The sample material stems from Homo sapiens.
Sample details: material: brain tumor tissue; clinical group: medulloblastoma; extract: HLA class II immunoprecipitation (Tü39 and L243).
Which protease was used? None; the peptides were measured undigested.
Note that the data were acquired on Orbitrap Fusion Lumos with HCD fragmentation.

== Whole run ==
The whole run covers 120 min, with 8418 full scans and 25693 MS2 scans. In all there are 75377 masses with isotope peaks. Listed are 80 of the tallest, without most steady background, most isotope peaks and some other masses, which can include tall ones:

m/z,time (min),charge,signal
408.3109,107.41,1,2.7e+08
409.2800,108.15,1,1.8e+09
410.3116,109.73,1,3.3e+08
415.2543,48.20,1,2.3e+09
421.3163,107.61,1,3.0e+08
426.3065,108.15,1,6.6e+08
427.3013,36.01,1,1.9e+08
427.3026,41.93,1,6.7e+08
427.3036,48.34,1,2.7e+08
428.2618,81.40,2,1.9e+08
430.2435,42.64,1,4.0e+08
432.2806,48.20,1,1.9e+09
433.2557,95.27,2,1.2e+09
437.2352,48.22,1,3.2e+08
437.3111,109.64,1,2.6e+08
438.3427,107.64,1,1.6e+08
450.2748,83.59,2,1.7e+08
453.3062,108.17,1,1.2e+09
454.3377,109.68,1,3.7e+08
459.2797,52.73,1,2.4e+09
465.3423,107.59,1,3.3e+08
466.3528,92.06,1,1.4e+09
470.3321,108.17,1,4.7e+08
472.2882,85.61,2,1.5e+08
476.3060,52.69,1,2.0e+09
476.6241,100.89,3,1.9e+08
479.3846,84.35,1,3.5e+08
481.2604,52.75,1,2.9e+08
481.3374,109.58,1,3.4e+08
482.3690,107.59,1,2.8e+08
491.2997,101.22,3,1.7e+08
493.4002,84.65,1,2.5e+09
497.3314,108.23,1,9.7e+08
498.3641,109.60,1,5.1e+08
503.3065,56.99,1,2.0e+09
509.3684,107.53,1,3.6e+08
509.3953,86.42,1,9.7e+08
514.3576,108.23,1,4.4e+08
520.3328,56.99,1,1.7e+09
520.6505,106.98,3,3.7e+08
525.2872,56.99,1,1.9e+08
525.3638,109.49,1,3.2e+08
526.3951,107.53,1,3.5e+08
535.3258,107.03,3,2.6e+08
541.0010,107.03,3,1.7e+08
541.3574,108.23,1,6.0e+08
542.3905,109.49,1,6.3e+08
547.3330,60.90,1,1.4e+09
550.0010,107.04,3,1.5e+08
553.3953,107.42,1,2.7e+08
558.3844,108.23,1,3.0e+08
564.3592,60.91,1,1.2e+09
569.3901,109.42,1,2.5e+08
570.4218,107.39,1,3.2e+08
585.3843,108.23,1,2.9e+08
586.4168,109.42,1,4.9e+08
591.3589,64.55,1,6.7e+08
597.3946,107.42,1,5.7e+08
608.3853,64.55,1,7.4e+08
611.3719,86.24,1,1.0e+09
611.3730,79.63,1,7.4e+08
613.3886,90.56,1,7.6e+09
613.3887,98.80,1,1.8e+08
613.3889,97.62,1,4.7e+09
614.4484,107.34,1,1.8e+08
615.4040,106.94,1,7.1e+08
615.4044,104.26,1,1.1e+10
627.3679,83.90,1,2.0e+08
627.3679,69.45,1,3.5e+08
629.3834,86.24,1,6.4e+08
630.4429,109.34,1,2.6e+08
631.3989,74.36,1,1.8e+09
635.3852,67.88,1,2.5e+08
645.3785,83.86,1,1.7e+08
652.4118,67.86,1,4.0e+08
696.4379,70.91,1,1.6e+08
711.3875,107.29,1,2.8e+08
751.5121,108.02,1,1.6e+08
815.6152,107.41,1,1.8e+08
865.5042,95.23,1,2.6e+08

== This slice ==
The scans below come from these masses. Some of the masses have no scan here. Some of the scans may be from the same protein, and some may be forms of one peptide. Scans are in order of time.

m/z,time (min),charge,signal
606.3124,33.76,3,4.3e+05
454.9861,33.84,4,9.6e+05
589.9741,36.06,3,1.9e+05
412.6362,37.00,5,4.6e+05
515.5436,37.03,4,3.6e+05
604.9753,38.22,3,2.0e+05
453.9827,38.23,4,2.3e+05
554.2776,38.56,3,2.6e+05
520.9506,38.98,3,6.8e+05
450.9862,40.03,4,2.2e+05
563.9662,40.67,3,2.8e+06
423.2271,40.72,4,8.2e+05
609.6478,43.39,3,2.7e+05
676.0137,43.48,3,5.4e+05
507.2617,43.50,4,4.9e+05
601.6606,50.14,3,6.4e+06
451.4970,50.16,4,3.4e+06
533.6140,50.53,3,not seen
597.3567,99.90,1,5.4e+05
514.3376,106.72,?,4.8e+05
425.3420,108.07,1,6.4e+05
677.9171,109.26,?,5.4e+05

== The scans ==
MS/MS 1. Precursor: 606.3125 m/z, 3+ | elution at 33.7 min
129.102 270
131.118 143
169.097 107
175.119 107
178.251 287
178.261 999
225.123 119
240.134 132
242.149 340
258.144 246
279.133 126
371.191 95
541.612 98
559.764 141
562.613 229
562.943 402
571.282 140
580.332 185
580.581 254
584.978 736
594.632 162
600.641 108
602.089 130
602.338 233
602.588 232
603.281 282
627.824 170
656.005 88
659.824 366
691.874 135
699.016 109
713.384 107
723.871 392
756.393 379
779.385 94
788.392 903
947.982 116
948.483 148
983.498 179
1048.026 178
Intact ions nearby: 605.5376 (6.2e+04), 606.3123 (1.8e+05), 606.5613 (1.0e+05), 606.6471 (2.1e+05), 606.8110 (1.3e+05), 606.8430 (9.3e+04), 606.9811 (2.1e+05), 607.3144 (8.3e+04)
Rank 1: LQEKLSPLGEEM[+15.9949]RDR (0.90)
Protein: Apolipoprotein A-I (APOA1, P02647)
Assignments:
129.102 270 n/a
131.118 143 n/a
169.097 107 n/a
175.119 107 y1
178.251 287 n/a
178.261 999 n/a
225.123 119 b2-NH3
240.134 132 n/a
242.149 340 b2
258.144 246 n/a
279.133 126 n/a
371.191 95 b3
541.612 98 n/a
559.764 141 y9^2
562.613 229 n/a
562.943 402 n/a
571.282 140 y10-CH4SO^2
580.332 185 n/a
580.581 254 n/a
584.978 736 prec-CH4SO^3
594.632 162 n/a
600.641 108 prec-NH3^3
602.089 130 n/a
602.338 233 n/a
602.588 232 n/a
603.281 282 y10^2
627.824 170 y11-CH4SO^2
656.005 88 n/a
659.824 366 y11^2
691.874 135 y12-CH4SO^2
699.016 109 n/a
713.384 107 n/a
723.871 392 y12^2
756.393 379 y13-CH4SO^2
779.385 94 y13-H2O^2
788.392 903 y13^2
947.982 116 n/a
948.483 148 n/a
983.498 179 n/a
1048.026 178 n/a

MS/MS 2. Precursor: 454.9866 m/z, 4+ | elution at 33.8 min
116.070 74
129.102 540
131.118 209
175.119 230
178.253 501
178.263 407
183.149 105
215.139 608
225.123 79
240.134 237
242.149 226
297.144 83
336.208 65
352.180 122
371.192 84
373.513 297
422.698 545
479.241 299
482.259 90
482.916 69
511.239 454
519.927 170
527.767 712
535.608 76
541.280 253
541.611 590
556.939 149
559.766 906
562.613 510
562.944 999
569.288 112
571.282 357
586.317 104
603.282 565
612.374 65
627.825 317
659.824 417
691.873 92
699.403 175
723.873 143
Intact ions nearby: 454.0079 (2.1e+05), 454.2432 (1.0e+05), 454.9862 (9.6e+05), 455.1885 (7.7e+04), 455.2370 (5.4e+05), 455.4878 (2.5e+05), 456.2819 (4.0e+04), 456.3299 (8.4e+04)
Same neutral mass as scan 1, at another charge and at about the same time. The peaks in common include scan 1's b2, b3, y1, y9^2, y10^2, y11^2 and y12^2.
Rank 1: LQEKLSPLGEEM[+15.9949]RDR (0.99)
Protein: Apolipoprotein A-I (APOA1, P02647)
Assignments:
116.070 74 n/a
129.102 540 n/a
131.118 209 n/a
175.119 230 y1
178.253 501 n/a
178.263 407 n/a
183.149 105 n/a
215.139 608 n/a
225.123 79 b2-NH3
240.134 237 n/a
242.149 226 b2
297.144 83 y4^2
336.208 65 n/a
352.180 122 n/a
371.192 84 b3
373.513 297 y9^3
422.698 545 n/a
479.241 299 y8-CH4SO^2
482.259 90 b4-NH3
482.916 69 y12^3
511.239 454 y8^2
519.927 170 n/a
527.767 712 y9-CH4SO^2
535.608 76 n/a
541.280 253 n/a
541.611 590 n/a
556.939 149 n/a
559.766 906 y9^2
562.613 510 n/a
562.944 999 n/a
569.288 112 n/a
571.282 357 y10-CH4SO^2
586.317 104 n/a
603.282 565 y10^2
612.374 65 b5
627.825 317 y11-CH4SO^2
659.824 417 y11^2
691.873 92 y12-CH4SO^2
699.403 175 b6
723.873 143 y12^2

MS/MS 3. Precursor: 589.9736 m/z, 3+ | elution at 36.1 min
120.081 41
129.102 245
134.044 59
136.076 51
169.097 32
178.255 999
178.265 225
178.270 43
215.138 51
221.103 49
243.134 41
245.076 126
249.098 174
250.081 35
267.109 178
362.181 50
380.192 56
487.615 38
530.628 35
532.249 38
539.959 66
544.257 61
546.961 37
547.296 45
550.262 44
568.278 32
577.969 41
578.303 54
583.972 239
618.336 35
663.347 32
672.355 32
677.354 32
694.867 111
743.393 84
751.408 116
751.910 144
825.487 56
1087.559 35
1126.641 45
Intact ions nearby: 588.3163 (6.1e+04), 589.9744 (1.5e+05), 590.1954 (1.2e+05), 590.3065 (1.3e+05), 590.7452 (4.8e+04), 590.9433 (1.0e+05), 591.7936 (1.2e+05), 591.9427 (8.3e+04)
Rank 1: EHLSTLSEKAKPALED (0.99)
Protein: Apolipoprotein A-I (APOA1, P02647)
Assignments:
120.081 41 n/a
129.102 245 n/a
134.044 59 y1
136.076 51 n/a
169.097 32 n/a
178.255 999 n/a
178.265 225 n/a
178.270 43 n/a
215.138 51 n/a
221.103 49 n/a
243.134 41 n/a
245.076 126 y2-H2O
249.098 174 b2-H2O
250.081 35 n/a
267.109 178 b2
362.181 50 b3-H2O
380.192 56 b3
487.615 38 n/a
530.628 35 n/a
532.249 38 n/a
539.959 66 n/a
544.257 61 y5
546.961 37 y15^3
547.296 45 y15^3+i
550.262 44 b5-H2O
568.278 32 n/a
577.969 41 n/a
578.303 54 n/a
583.972 239 prec-H2O^3
618.336 35 n/a
663.347 32 b6-H2O
672.355 32 y6
677.354 32 n/a
694.867 111 y13^2
743.393 84 y7
751.408 116 y14^2
751.910 144 y14^2+i
825.487 56 n/a
1087.559 35 y10
1126.641 45 n/a

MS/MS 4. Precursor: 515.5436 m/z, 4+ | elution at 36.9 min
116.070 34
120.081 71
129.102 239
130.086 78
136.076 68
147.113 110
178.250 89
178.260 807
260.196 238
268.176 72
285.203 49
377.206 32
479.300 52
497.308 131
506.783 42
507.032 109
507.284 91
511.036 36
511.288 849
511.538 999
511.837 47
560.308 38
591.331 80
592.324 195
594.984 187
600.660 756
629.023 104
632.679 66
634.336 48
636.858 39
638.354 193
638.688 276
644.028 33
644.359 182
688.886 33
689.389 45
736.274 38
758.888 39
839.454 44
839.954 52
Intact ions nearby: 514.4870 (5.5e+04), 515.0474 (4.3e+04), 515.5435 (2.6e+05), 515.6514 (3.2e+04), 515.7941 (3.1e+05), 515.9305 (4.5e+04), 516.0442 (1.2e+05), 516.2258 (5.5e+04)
Rank 1: KRPPGFSPFRSSRIGEIK (0.90)
Protein: Kininogen-1 (KNG1, P01042)
Assignments:
116.070 34 n/a
120.081 71 immonium F
129.102 239 y1-H2O
130.086 78 y1-NH3
136.076 68 n/a
147.113 110 y1
178.250 89 n/a
178.260 807 n/a
260.196 238 y2
268.176 72 b2-NH3
285.203 49 b2
377.206 32 b7-NH3^2
479.300 52 n/a
497.308 131 n/a
506.783 42 n/a
507.032 109 n/a
507.284 91 n/a
511.036 36 prec-H2O^4
511.288 849 prec-NH3^4
511.538 999 prec-NH3^4+i
511.837 47 n/a
560.308 38 n/a
591.331 80 n/a
592.324 195 y16^3
594.984 187 n/a
600.660 756 b16^3
629.023 104 n/a
632.679 66 n/a
634.336 48 n/a
636.858 39 y11-NH3^2
638.354 193 b17^3
638.688 276 b17^3+i
644.028 33 n/a
644.359 182 y17^3
688.886 33 y12^2
689.389 45 y12^2+i
736.274 38 n/a
758.888 39 n/a
839.454 44 y15^2
839.954 52 y15^2+i

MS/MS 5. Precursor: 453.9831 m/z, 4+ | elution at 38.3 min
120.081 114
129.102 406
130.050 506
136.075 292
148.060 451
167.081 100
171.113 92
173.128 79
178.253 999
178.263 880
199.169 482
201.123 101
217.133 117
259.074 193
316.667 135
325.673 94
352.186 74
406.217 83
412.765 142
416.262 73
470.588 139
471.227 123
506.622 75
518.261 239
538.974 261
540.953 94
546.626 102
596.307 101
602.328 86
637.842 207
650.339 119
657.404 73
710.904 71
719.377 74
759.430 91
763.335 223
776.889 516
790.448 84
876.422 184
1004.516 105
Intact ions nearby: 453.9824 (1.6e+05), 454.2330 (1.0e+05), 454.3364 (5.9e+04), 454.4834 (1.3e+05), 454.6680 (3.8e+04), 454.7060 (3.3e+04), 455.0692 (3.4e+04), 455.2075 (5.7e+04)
Rank 1: AQRDYELKKAAYDIE (0.99)
Protein: Flotillin-1 (FLOT1, O75955)
Assignments:
120.081 114 n/a
129.102 406 n/a
130.050 506 y1-H2O
136.075 292 immonium Y
148.060 451 y1
167.081 100 n/a
171.113 92 n/a
173.128 79 n/a
178.253 999 n/a
178.263 880 n/a
199.169 482 n/a
201.123 101 n/a
217.133 117 n/a
259.074 193 n/a
316.667 135 n/a
325.673 94 n/a
352.186 74 n/a
406.217 83 n/a
412.765 142 n/a
416.262 73 n/a
470.588 139 n/a
471.227 123 b4
506.622 75 n/a
518.261 239 b13^3
538.974 261 n/a
540.953 94 n/a
546.626 102 n/a
596.307 101 n/a
602.328 86 b10^2
637.842 207 b11^2
650.339 119 n/a
657.404 73 n/a
710.904 71 n/a
719.377 74 b12^2
759.430 91 n/a
763.335 223 b6
776.889 516 b13^2
790.448 84 n/a
876.422 184 b7
1004.516 105 b8

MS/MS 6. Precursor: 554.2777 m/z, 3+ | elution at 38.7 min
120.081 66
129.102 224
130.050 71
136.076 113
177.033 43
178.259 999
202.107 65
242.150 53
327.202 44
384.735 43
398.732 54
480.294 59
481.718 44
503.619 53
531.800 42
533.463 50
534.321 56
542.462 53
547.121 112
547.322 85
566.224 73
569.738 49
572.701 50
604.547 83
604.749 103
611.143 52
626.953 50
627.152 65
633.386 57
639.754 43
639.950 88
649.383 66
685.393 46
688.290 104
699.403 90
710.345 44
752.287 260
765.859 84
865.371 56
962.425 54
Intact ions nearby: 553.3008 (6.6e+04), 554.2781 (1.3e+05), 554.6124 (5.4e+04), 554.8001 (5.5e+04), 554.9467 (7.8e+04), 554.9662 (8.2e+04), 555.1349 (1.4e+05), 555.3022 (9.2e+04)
Compared with scan 1, the neutral mass is about 156.10 Da lighter. Shared peaks include that scan's b2. Shifted by that mass, divided by the ion's charge: scan 1's y9^2 to 481.72 (y8^2 here), y13^2 to 710.35 (y12^2 here).
Rank 1: LQEKLSPLGEEM[+15.9949]RD (0.90)
Protein: Apolipoprotein A-I (APOA1, P02647)
Assignments:
120.081 66 n/a
129.102 224 n/a
130.050 71 n/a
136.076 113 n/a
177.033 43 n/a
178.259 999 n/a
202.107 65 n/a
242.150 53 b2
327.202 44 n/a
384.735 43 n/a
398.732 54 b7^2
480.294 59 n/a
481.718 44 y8^2
503.619 53 n/a
531.800 42 n/a
533.463 50 n/a
534.321 56 n/a
542.462 53 n/a
547.121 112 n/a
547.322 85 n/a
566.224 73 y4
569.738 49 n/a
572.701 50 n/a
604.547 83 n/a
604.749 103 n/a
611.143 52 n/a
626.953 50 n/a
627.152 65 n/a
633.386 57 n/a
639.754 43 n/a
639.950 88 n/a
649.383 66 n/a
685.393 46 n/a
688.290 104 y6-CH4SO
699.403 90 b6
710.345 44 y12^2
752.287 260 y6
765.859 84 y13-NH3^2
865.371 56 y7
962.425 54 y8

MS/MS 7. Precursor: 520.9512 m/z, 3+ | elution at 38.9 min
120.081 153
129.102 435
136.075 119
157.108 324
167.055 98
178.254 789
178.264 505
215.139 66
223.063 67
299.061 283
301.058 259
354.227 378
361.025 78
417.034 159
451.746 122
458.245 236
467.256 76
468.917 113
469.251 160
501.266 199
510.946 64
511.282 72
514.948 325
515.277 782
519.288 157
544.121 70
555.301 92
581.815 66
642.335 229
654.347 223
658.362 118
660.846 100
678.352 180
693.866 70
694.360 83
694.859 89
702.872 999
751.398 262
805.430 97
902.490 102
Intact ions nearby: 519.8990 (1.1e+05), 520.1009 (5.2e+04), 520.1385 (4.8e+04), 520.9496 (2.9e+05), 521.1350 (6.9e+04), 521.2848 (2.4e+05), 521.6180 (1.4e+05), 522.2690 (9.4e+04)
Rank 1: RPPGFSPFRSSRIG (0.90)
Protein: Kininogen-1 (KNG1, P01042)
Assignments:
120.081 153 immonium F
129.102 435 n/a
136.075 119 n/a
157.108 324 n/a
167.055 98 n/a
178.254 789 n/a
178.264 505 n/a
215.139 66 n/a
223.063 67 n/a
299.061 283 n/a
301.058 259 n/a
354.227 378 n/a
361.025 78 n/a
417.034 159 n/a
451.746 122 y8-NH3^2
458.245 236 n/a
467.256 76 n/a
468.917 113 y13^3
469.251 160 y13^3+i
501.266 199 n/a
510.946 64 n/a
511.282 72 n/a
514.948 325 prec-H2O^3
515.277 782 prec-NH3^3
519.288 157 y5
544.121 70 n/a
555.301 92 b5
581.815 66 n/a
642.335 229 b6
654.347 223 y12^2
658.362 118 y6-NH3
660.846 100 n/a
678.352 180 b12-NH3^2
693.866 70 y13-H2O^2
694.360 83 y13-NH3^2
694.859 89 y13-NH3^2+i
702.872 999 y13^2
751.398 262 n/a
805.430 97 y7-NH3
902.490 102 y8-NH3

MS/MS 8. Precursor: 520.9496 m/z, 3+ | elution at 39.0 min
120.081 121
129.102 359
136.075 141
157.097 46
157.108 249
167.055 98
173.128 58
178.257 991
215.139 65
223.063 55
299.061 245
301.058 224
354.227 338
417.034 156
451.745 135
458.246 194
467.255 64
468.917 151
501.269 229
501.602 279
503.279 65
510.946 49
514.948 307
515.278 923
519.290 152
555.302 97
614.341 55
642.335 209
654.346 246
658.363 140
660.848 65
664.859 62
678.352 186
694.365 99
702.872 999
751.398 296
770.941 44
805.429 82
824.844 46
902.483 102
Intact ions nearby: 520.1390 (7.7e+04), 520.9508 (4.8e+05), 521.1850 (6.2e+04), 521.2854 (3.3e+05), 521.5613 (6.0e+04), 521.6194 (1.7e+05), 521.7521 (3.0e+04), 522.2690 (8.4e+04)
Same precursor as scan 7 and at about the same time. Shared peaks include scan 7's b5, b6, y5, y12^2, y13^2 and y13^3.
Rank 1: RPPGFSPFRSSRIG (0.90)
Protein: Kininogen-1 (KNG1, P01042)
Assignments:
120.081 121 immonium F
129.102 359 n/a
136.075 141 n/a
157.097 46 n/a
157.108 249 n/a
167.055 98 n/a
173.128 58 n/a
178.257 991 n/a
215.139 65 n/a
223.063 55 n/a
299.061 245 n/a
301.058 224 n/a
354.227 338 n/a
417.034 156 n/a
451.745 135 y8-NH3^2
458.246 194 n/a
467.255 64 n/a
468.917 151 y13^3
501.269 229 n/a
501.602 279 n/a
503.279 65 n/a
510.946 49 n/a
514.948 307 prec-H2O^3
515.278 923 prec-NH3^3
519.290 152 y5
555.302 97 b5
614.341 55 a6
642.335 209 b6
654.346 246 y12^2
658.363 140 y6-NH3
660.848 65 n/a
664.859 62 n/a
678.352 186 b12-NH3^2
694.365 99 y13-NH3^2
702.872 999 y13^2
751.398 296 n/a
770.941 44 n/a
805.429 82 y7-NH3
824.844 46 n/a
902.483 102 y8-NH3

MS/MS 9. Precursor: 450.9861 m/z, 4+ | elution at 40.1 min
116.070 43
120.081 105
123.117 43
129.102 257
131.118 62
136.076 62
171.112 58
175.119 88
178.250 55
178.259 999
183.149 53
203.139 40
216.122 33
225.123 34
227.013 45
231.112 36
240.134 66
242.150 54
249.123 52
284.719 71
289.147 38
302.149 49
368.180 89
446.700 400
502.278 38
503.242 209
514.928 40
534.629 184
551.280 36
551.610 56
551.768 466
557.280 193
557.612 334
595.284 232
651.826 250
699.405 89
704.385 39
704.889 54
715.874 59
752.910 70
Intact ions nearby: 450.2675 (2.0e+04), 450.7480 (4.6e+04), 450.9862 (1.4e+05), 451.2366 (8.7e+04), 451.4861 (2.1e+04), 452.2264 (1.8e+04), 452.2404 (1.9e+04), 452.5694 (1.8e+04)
Relative to scan 1, the neutral mass is about 16.00 Da lighter. Recurring here: that scan's b2 and y1. Moved by the same mass, divided by the ion's charge: scan 1's y9^2 to 551.77, y10^2 to 595.28, y11^2 to 651.83, y12^2 to 715.87.
Rank 1: LQEKLSPLGEEMRDR (0.99)
Protein: Apolipoprotein A-I (APOA1, P02647)
Assignments:
116.070 43 n/a
120.081 105 n/a
123.117 43 n/a
129.102 257 n/a
131.118 62 n/a
136.076 62 n/a
171.112 58 n/a
175.119 88 y1
178.250 55 n/a
178.259 999 n/a
183.149 53 n/a
203.139 40 n/a
216.122 33 n/a
225.123 34 b2-NH3
227.013 45 n/a
231.112 36 n/a
240.134 66 n/a
242.150 54 b2
249.123 52 n/a
284.719 71 n/a
289.147 38 y4^2
302.149 49 n/a
368.180 89 y9^3
446.700 400 y7^2
502.278 38 n/a
503.242 209 y8^2
514.928 40 n/a
534.629 184 n/a
551.280 36 n/a
551.610 56 n/a
551.768 466 y9^2
557.280 193 n/a
557.612 334 n/a
595.284 232 y10^2
651.826 250 y11^2
699.405 89 b6
704.385 39 n/a
704.889 54 n/a
715.874 59 y12^2
752.910 70 n/a

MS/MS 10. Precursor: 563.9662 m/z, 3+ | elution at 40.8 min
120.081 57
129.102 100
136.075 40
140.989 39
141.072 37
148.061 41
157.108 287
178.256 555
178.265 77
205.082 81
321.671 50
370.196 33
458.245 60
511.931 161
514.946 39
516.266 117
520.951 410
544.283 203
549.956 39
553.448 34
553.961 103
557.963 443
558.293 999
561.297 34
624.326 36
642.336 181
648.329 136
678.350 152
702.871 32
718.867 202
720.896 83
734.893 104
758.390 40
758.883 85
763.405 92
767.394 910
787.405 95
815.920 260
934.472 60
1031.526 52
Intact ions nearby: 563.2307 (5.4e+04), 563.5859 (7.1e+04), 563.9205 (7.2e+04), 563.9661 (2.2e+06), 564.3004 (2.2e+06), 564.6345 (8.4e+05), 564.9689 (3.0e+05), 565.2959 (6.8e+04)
Compared with scan 7, this peptide measures about 129.05 Da heavier. Shared peaks include that scan's b6. Shifted by that mass, divided by the ion's charge: that scan's y5 to 648.33 (y6 here), y12^2 to 718.87 (y13^2 here), y13^2 to 767.39 (y14^2 here), y13^3 to 511.93 (y14^3 here).
Rank 1: RPPGFSPFRSSRIGE (0.99)
Protein: Kininogen-1 (KNG1, P01042)
Assignments:
120.081 57 immonium F
129.102 100 n/a
136.075 40 n/a
140.989 39 n/a
141.072 37 n/a
148.061 41 y1
157.108 287 n/a
178.256 555 n/a
178.265 77 n/a
205.082 81 y2
321.671 50 b6^2
370.196 33 b7^2
458.245 60 n/a
511.931 161 y14^3
514.946 39 n/a
516.266 117 y9-NH3^2
520.951 410 n/a
544.283 203 n/a
549.956 39 n/a
553.448 34 n/a
553.961 103 n/a
557.963 443 prec-H2O^3
558.293 999 prec-NH3^3
561.297 34 y5
624.326 36 b6-H2O
642.336 181 b6
648.329 136 y6
678.350 152 b12-NH3^2
702.871 32 n/a
718.867 202 y13^2
720.896 83 n/a
734.893 104 b13-NH3^2
758.390 40 y14-H2O^2
758.883 85 y14-NH3^2
763.405 92 b14-NH3^2
767.394 910 y14^2
787.405 95 y7-NH3
815.920 260 n/a
934.472 60 y8-NH3
1031.526 52 y9-NH3

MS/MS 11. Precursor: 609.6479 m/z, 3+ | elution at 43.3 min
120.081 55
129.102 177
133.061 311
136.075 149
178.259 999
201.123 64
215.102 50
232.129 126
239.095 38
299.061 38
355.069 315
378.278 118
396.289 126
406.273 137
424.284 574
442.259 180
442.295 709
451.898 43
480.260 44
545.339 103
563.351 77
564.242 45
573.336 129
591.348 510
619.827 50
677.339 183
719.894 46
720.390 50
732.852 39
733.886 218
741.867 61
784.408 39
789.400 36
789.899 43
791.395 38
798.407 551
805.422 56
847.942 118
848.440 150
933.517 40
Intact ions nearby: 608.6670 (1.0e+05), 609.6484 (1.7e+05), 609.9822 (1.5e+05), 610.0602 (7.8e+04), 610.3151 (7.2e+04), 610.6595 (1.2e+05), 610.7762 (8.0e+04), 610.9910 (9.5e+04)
Rank 1: RDYELKKAAYDIEVN (0.99)
Protein: Flotillin-1 (FLOT1, O75955)
Assignments:
120.081 55 n/a
129.102 177 n/a
133.061 311 y1
136.075 149 immonium Y
178.259 999 n/a
201.123 64 n/a
215.102 50 y2-NH3
232.129 126 y2
239.095 38 n/a
299.061 38 n/a
355.069 315 n/a
378.278 118 n/a
396.289 126 n/a
406.273 137 n/a
424.284 574 n/a
442.259 180 n/a
442.295 709 n/a
451.898 43 n/a
480.260 44 n/a
545.339 103 n/a
563.351 77 n/a
564.242 45 b4
573.336 129 n/a
591.348 510 n/a
619.827 50 b10^2
677.339 183 b11^2
719.894 46 n/a
720.390 50 n/a
732.852 39 n/a
733.886 218 b12^2
741.867 61 n/a
784.408 39 n/a
789.400 36 b13-H2O^2
789.899 43 b13-NH3^2
791.395 38 n/a
798.407 551 b13^2
805.422 56 b6
847.942 118 b14^2
848.440 150 b14^2+i
933.517 40 b7

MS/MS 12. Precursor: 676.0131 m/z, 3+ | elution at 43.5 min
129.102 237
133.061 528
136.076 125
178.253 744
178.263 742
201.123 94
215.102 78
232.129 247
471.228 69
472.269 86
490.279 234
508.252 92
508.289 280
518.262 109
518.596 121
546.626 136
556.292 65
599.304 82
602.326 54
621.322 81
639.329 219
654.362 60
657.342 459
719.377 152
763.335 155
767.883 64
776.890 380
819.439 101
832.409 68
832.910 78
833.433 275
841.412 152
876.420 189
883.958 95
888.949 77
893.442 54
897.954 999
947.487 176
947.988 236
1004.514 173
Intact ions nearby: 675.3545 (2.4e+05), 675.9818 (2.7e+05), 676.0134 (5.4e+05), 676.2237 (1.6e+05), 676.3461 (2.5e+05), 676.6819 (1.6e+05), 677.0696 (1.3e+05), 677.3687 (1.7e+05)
Compared with scan 11, this peptide measures about 199.10 Da heavier. The peaks in common include that scan's y1 and y2. Moved by the same mass, divided by the ion's charge: scan 11's b4 to 763.34 (b6 here), b6 to 1004.51 (b8 here), b10^2 to 719.38 (b12^2 here), b11^2 to 776.89 (b13^2 here), b12^2 to 833.43 (b14^2 here).
Rank 1: AQRDYELKKAAYDIEVN (0.99)
Protein: Flotillin-1 (FLOT1, O75955)
Assignments:
129.102 237 n/a
133.061 528 y1
136.076 125 immonium Y
178.253 744 n/a
178.263 742 n/a
201.123 94 n/a
215.102 78 y2-NH3
232.129 247 y2
471.228 69 b4
472.269 86 n/a
490.279 234 n/a
508.252 92 n/a
508.289 280 n/a
518.262 109 n/a
518.596 121 n/a
546.626 136 n/a
556.292 65 n/a
599.304 82 n/a
602.326 54 b10^2
621.322 81 n/a
639.329 219 n/a
654.362 60 n/a
657.342 459 n/a
719.377 152 b12^2
763.335 155 b6
767.883 64 b13-H2O^2
776.890 380 b13^2
819.439 101 n/a
832.409 68 n/a
832.910 78 n/a
833.433 275 b14^2
841.412 152 n/a
876.420 189 b7
883.958 95 n/a
888.949 77 b15-H2O^2
893.442 54 n/a
897.954 999 b15^2
947.487 176 b16^2
947.988 236 b16^2+i
1004.514 173 b8

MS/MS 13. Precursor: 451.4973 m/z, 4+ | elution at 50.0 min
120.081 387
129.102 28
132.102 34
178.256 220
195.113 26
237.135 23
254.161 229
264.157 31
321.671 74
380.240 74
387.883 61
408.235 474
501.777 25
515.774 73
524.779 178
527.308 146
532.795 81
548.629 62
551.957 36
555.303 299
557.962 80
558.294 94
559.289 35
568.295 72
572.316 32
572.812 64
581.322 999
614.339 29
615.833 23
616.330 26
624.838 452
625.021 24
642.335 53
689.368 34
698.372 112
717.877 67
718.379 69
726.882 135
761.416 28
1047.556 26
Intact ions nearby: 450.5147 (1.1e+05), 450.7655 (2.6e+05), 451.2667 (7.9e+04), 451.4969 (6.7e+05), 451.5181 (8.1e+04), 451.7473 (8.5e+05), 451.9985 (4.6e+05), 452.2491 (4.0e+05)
Compared with scan 10, this peptide measures about 113.08 Da heavier. Shared peaks include scan 10's b6 and b6^2. Shifted by that mass: scan 10's y6 to 761.42 (y7 here).
Rank 1: RPPGFSPFRSSRIGEI (0.99)
Protein: Kininogen-1 (KNG1, P01042)
Assignments:
120.081 387 immonium F
129.102 28 n/a
132.102 34 y1
178.256 220 n/a
195.113 26 int. PP
237.135 23 b2-NH3
254.161 229 b2
264.157 31 n/a
321.671 74 b6^2
380.240 74 a4
387.883 61 y10^3
408.235 474 b4
501.777 25 n/a
515.774 73 n/a
524.779 178 n/a
527.308 146 a5
532.795 81 y9^2
548.629 62 n/a
551.957 36 n/a
555.303 299 b5
557.962 80 b15^3
558.294 94 b15^3+i
559.289 35 n/a
568.295 72 n/a
572.316 32 y10-H2O^2
572.812 64 y10-NH3^2
581.322 999 y10^2
614.339 29 a6
615.833 23 y11-H2O^2
616.330 26 y11-NH3^2
624.838 452 y11^2
625.021 24 n/a
642.335 53 b6
689.368 34 y12-H2O^2
698.372 112 y12^2
717.877 67 y13-H2O^2
718.379 69 y13-H2O^2+i
726.882 135 y13^2
761.416 28 y7
1047.556 26 y9-NH3

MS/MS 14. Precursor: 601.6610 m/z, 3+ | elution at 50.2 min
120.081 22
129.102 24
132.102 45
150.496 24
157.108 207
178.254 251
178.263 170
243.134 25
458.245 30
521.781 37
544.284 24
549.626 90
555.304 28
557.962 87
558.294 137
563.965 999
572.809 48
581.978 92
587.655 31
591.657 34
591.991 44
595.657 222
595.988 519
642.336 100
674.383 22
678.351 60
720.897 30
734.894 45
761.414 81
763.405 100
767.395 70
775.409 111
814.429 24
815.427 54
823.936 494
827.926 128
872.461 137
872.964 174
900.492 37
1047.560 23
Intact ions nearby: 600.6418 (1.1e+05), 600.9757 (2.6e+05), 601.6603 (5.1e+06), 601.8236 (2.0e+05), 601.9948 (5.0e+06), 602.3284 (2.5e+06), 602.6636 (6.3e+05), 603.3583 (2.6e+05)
Same neutral mass as scan 13, in a different charge state and at about the same time. Shared peaks include scan 13's b5, b6, y1 and y7.
Rank 1: RPPGFSPFRSSRIGEI (0.90)
Protein: Kininogen-1 (KNG1, P01042)
Assignments:
120.081 22 immonium F
129.102 24 n/a
132.102 45 y1
150.496 24 n/a
157.108 207 n/a
178.254 251 n/a
178.263 170 n/a
243.134 25 y2-H2O
458.245 30 n/a
521.781 37 b9^2
544.284 24 n/a
549.626 90 y15^3
555.304 28 b5
557.962 87 n/a
558.294 137 n/a
563.965 999 n/a
572.809 48 y10-NH3^2
581.978 92 n/a
587.655 31 n/a
591.657 34 n/a
591.991 44 n/a
595.657 222 prec-H2O^3
595.988 519 prec-NH3^3
642.336 100 b6
674.383 22 y6
678.351 60 b12-NH3^2
720.897 30 n/a
734.894 45 b13-NH3^2
761.414 81 y7
763.405 100 b14-NH3^2
767.395 70 n/a
775.409 111 y14^2
814.429 24 n/a
815.427 54 y15-NH3^2
823.936 494 y15^2
827.926 128 b15-NH3^2
872.461 137 n/a
872.964 174 n/a
900.492 37 y8-NH3
1047.560 23 y9-NH3

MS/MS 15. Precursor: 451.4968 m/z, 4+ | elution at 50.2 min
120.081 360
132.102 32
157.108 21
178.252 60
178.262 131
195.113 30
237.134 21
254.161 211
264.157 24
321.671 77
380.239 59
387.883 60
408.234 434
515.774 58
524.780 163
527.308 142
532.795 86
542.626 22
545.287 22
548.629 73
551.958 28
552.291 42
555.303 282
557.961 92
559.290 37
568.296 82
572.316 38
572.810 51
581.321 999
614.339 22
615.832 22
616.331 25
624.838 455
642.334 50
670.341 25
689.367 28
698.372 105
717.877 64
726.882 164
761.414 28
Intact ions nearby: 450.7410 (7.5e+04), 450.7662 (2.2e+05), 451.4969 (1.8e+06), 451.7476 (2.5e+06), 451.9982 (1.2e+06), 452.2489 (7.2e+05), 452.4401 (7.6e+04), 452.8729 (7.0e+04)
The same precursor as scan 13 and at about the same time. The peaks in common include that scan's y1, y7, y9^2, y10^2, y10^3, y11^2, y12^2 and y13^2.
Rank 1: RPPGFSPFRSSRIGEI (0.99)
Protein: Kininogen-1 (KNG1, P01042)
Assignments:
120.081 360 immonium F
132.102 32 y1
157.108 21 n/a
178.252 60 n/a
178.262 131 n/a
195.113 30 int. PP
237.134 21 b2-NH3
254.161 211 b2
264.157 24 n/a
321.671 77 b6^2
380.239 59 a4
387.883 60 y10^3
408.234 434 b4
515.774 58 n/a
524.780 163 n/a
527.308 142 a5
532.795 86 y9^2
542.626 22 n/a
545.287 22 n/a
548.629 73 n/a
551.958 28 n/a
552.291 42 n/a
555.303 282 b5
557.961 92 b15^3
559.290 37 n/a
568.296 82 n/a
572.316 38 y10-H2O^2
572.810 51 y10-NH3^2
581.321 999 y10^2
614.339 22 a6
615.832 22 y11-H2O^2
616.331 25 y11-H2O^2+i
624.838 455 y11^2
642.334 50 b6
670.341 25 n/a
689.367 28 y12-H2O^2
698.372 105 y12^2
717.877 64 y13-H2O^2
726.882 164 y13^2
761.414 28 y7

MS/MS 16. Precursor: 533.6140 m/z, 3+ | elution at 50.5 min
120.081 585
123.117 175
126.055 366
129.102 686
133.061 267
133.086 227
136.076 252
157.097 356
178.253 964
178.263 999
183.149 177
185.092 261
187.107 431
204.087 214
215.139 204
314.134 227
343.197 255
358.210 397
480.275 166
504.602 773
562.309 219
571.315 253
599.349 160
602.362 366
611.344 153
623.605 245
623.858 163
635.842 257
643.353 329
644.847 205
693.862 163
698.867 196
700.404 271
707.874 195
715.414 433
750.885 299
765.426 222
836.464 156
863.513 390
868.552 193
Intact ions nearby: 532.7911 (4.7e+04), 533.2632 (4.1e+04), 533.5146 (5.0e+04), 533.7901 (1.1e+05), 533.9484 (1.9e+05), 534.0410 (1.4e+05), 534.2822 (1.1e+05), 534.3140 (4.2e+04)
Rank 1: SPELEETLTHTITK (0.90)
Protein: Kininogen-1 (KNG1, P01042)
Assignments:
120.081 585 n/a
123.117 175 n/a
126.055 366 n/a
129.102 686 y1-H2O
133.061 267 n/a
133.086 227 n/a
136.076 252 n/a
157.097 356 a2
178.253 964 n/a
178.263 999 n/a
183.149 177 n/a
185.092 261 b2
187.107 431 n/a
204.087 214 n/a
215.139 204 n/a
314.134 227 b3
343.197 255 n/a
358.210 397 n/a
480.275 166 n/a
504.602 773 y13^3
562.309 219 n/a
571.315 253 n/a
599.349 160 y5
602.362 366 n/a
611.344 153 n/a
623.605 245 n/a
623.858 163 n/a
635.842 257 n/a
643.353 329 y11^2
644.847 205 n/a
693.862 163 n/a
698.867 196 y12-H2O^2
700.404 271 y6
707.874 195 y12^2
715.414 433 n/a
750.885 299 n/a
765.426 222 n/a
836.464 156 n/a
863.513 390 n/a
868.552 193 n/a

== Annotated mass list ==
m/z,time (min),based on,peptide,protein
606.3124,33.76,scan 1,LQEKLSPLGEEM[+15.9949]RDR,APOA1
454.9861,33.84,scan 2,LQEKLSPLGEEM[+15.9949]RDR,APOA1
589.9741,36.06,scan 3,EHLSTLSEKAKPALED,APOA1
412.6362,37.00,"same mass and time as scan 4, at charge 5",KRPPGFSPFRSSRIGEIK,KNG1
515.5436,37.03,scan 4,KRPPGFSPFRSSRIGEIK,KNG1
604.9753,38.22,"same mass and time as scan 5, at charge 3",AQRDYELKKAAYDIE,FLOT1
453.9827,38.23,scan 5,AQRDYELKKAAYDIE,FLOT1
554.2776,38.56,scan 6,LQEKLSPLGEEM[+15.9949]RD,APOA1
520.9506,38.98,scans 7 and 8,RPPGFSPFRSSRIG,KNG1
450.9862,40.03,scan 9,LQEKLSPLGEEMRDR,APOA1
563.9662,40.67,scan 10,RPPGFSPFRSSRIGE,KNG1
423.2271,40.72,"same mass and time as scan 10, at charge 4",RPPGFSPFRSSRIGE,KNG1
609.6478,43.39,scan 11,RDYELKKAAYDIEVN,FLOT1
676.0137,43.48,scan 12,AQRDYELKKAAYDIEVN,FLOT1
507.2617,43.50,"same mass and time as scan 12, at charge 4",AQRDYELKKAAYDIEVN,FLOT1
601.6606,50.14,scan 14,RPPGFSPFRSSRIGEI,KNG1
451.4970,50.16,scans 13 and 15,RPPGFSPFRSSRIGEI,KNG1
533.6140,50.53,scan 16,SPELEETLTHTITK,KNG1
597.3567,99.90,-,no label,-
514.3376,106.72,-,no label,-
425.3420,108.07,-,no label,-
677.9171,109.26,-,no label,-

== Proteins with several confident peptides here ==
- Scans 1, 2, 3, 6 and 9: 3 peptides of Apolipoprotein A-I (APOA1, P02647). These scans cover residues 161-175 and 222-237 of its 267 residues.
- Scans 4, 7, 8, 10, 13, 14, 15 and 16: 5 peptides of Kininogen-1 (KNG1, P01042). These scans cover residues 275-288 and 380-397 of its 644 residues.
- Scans 5, 11 and 12: 3 peptides of Flotillin-1 (FLOT1, O75955). These scans cover residues 212-228 of its 427 residues.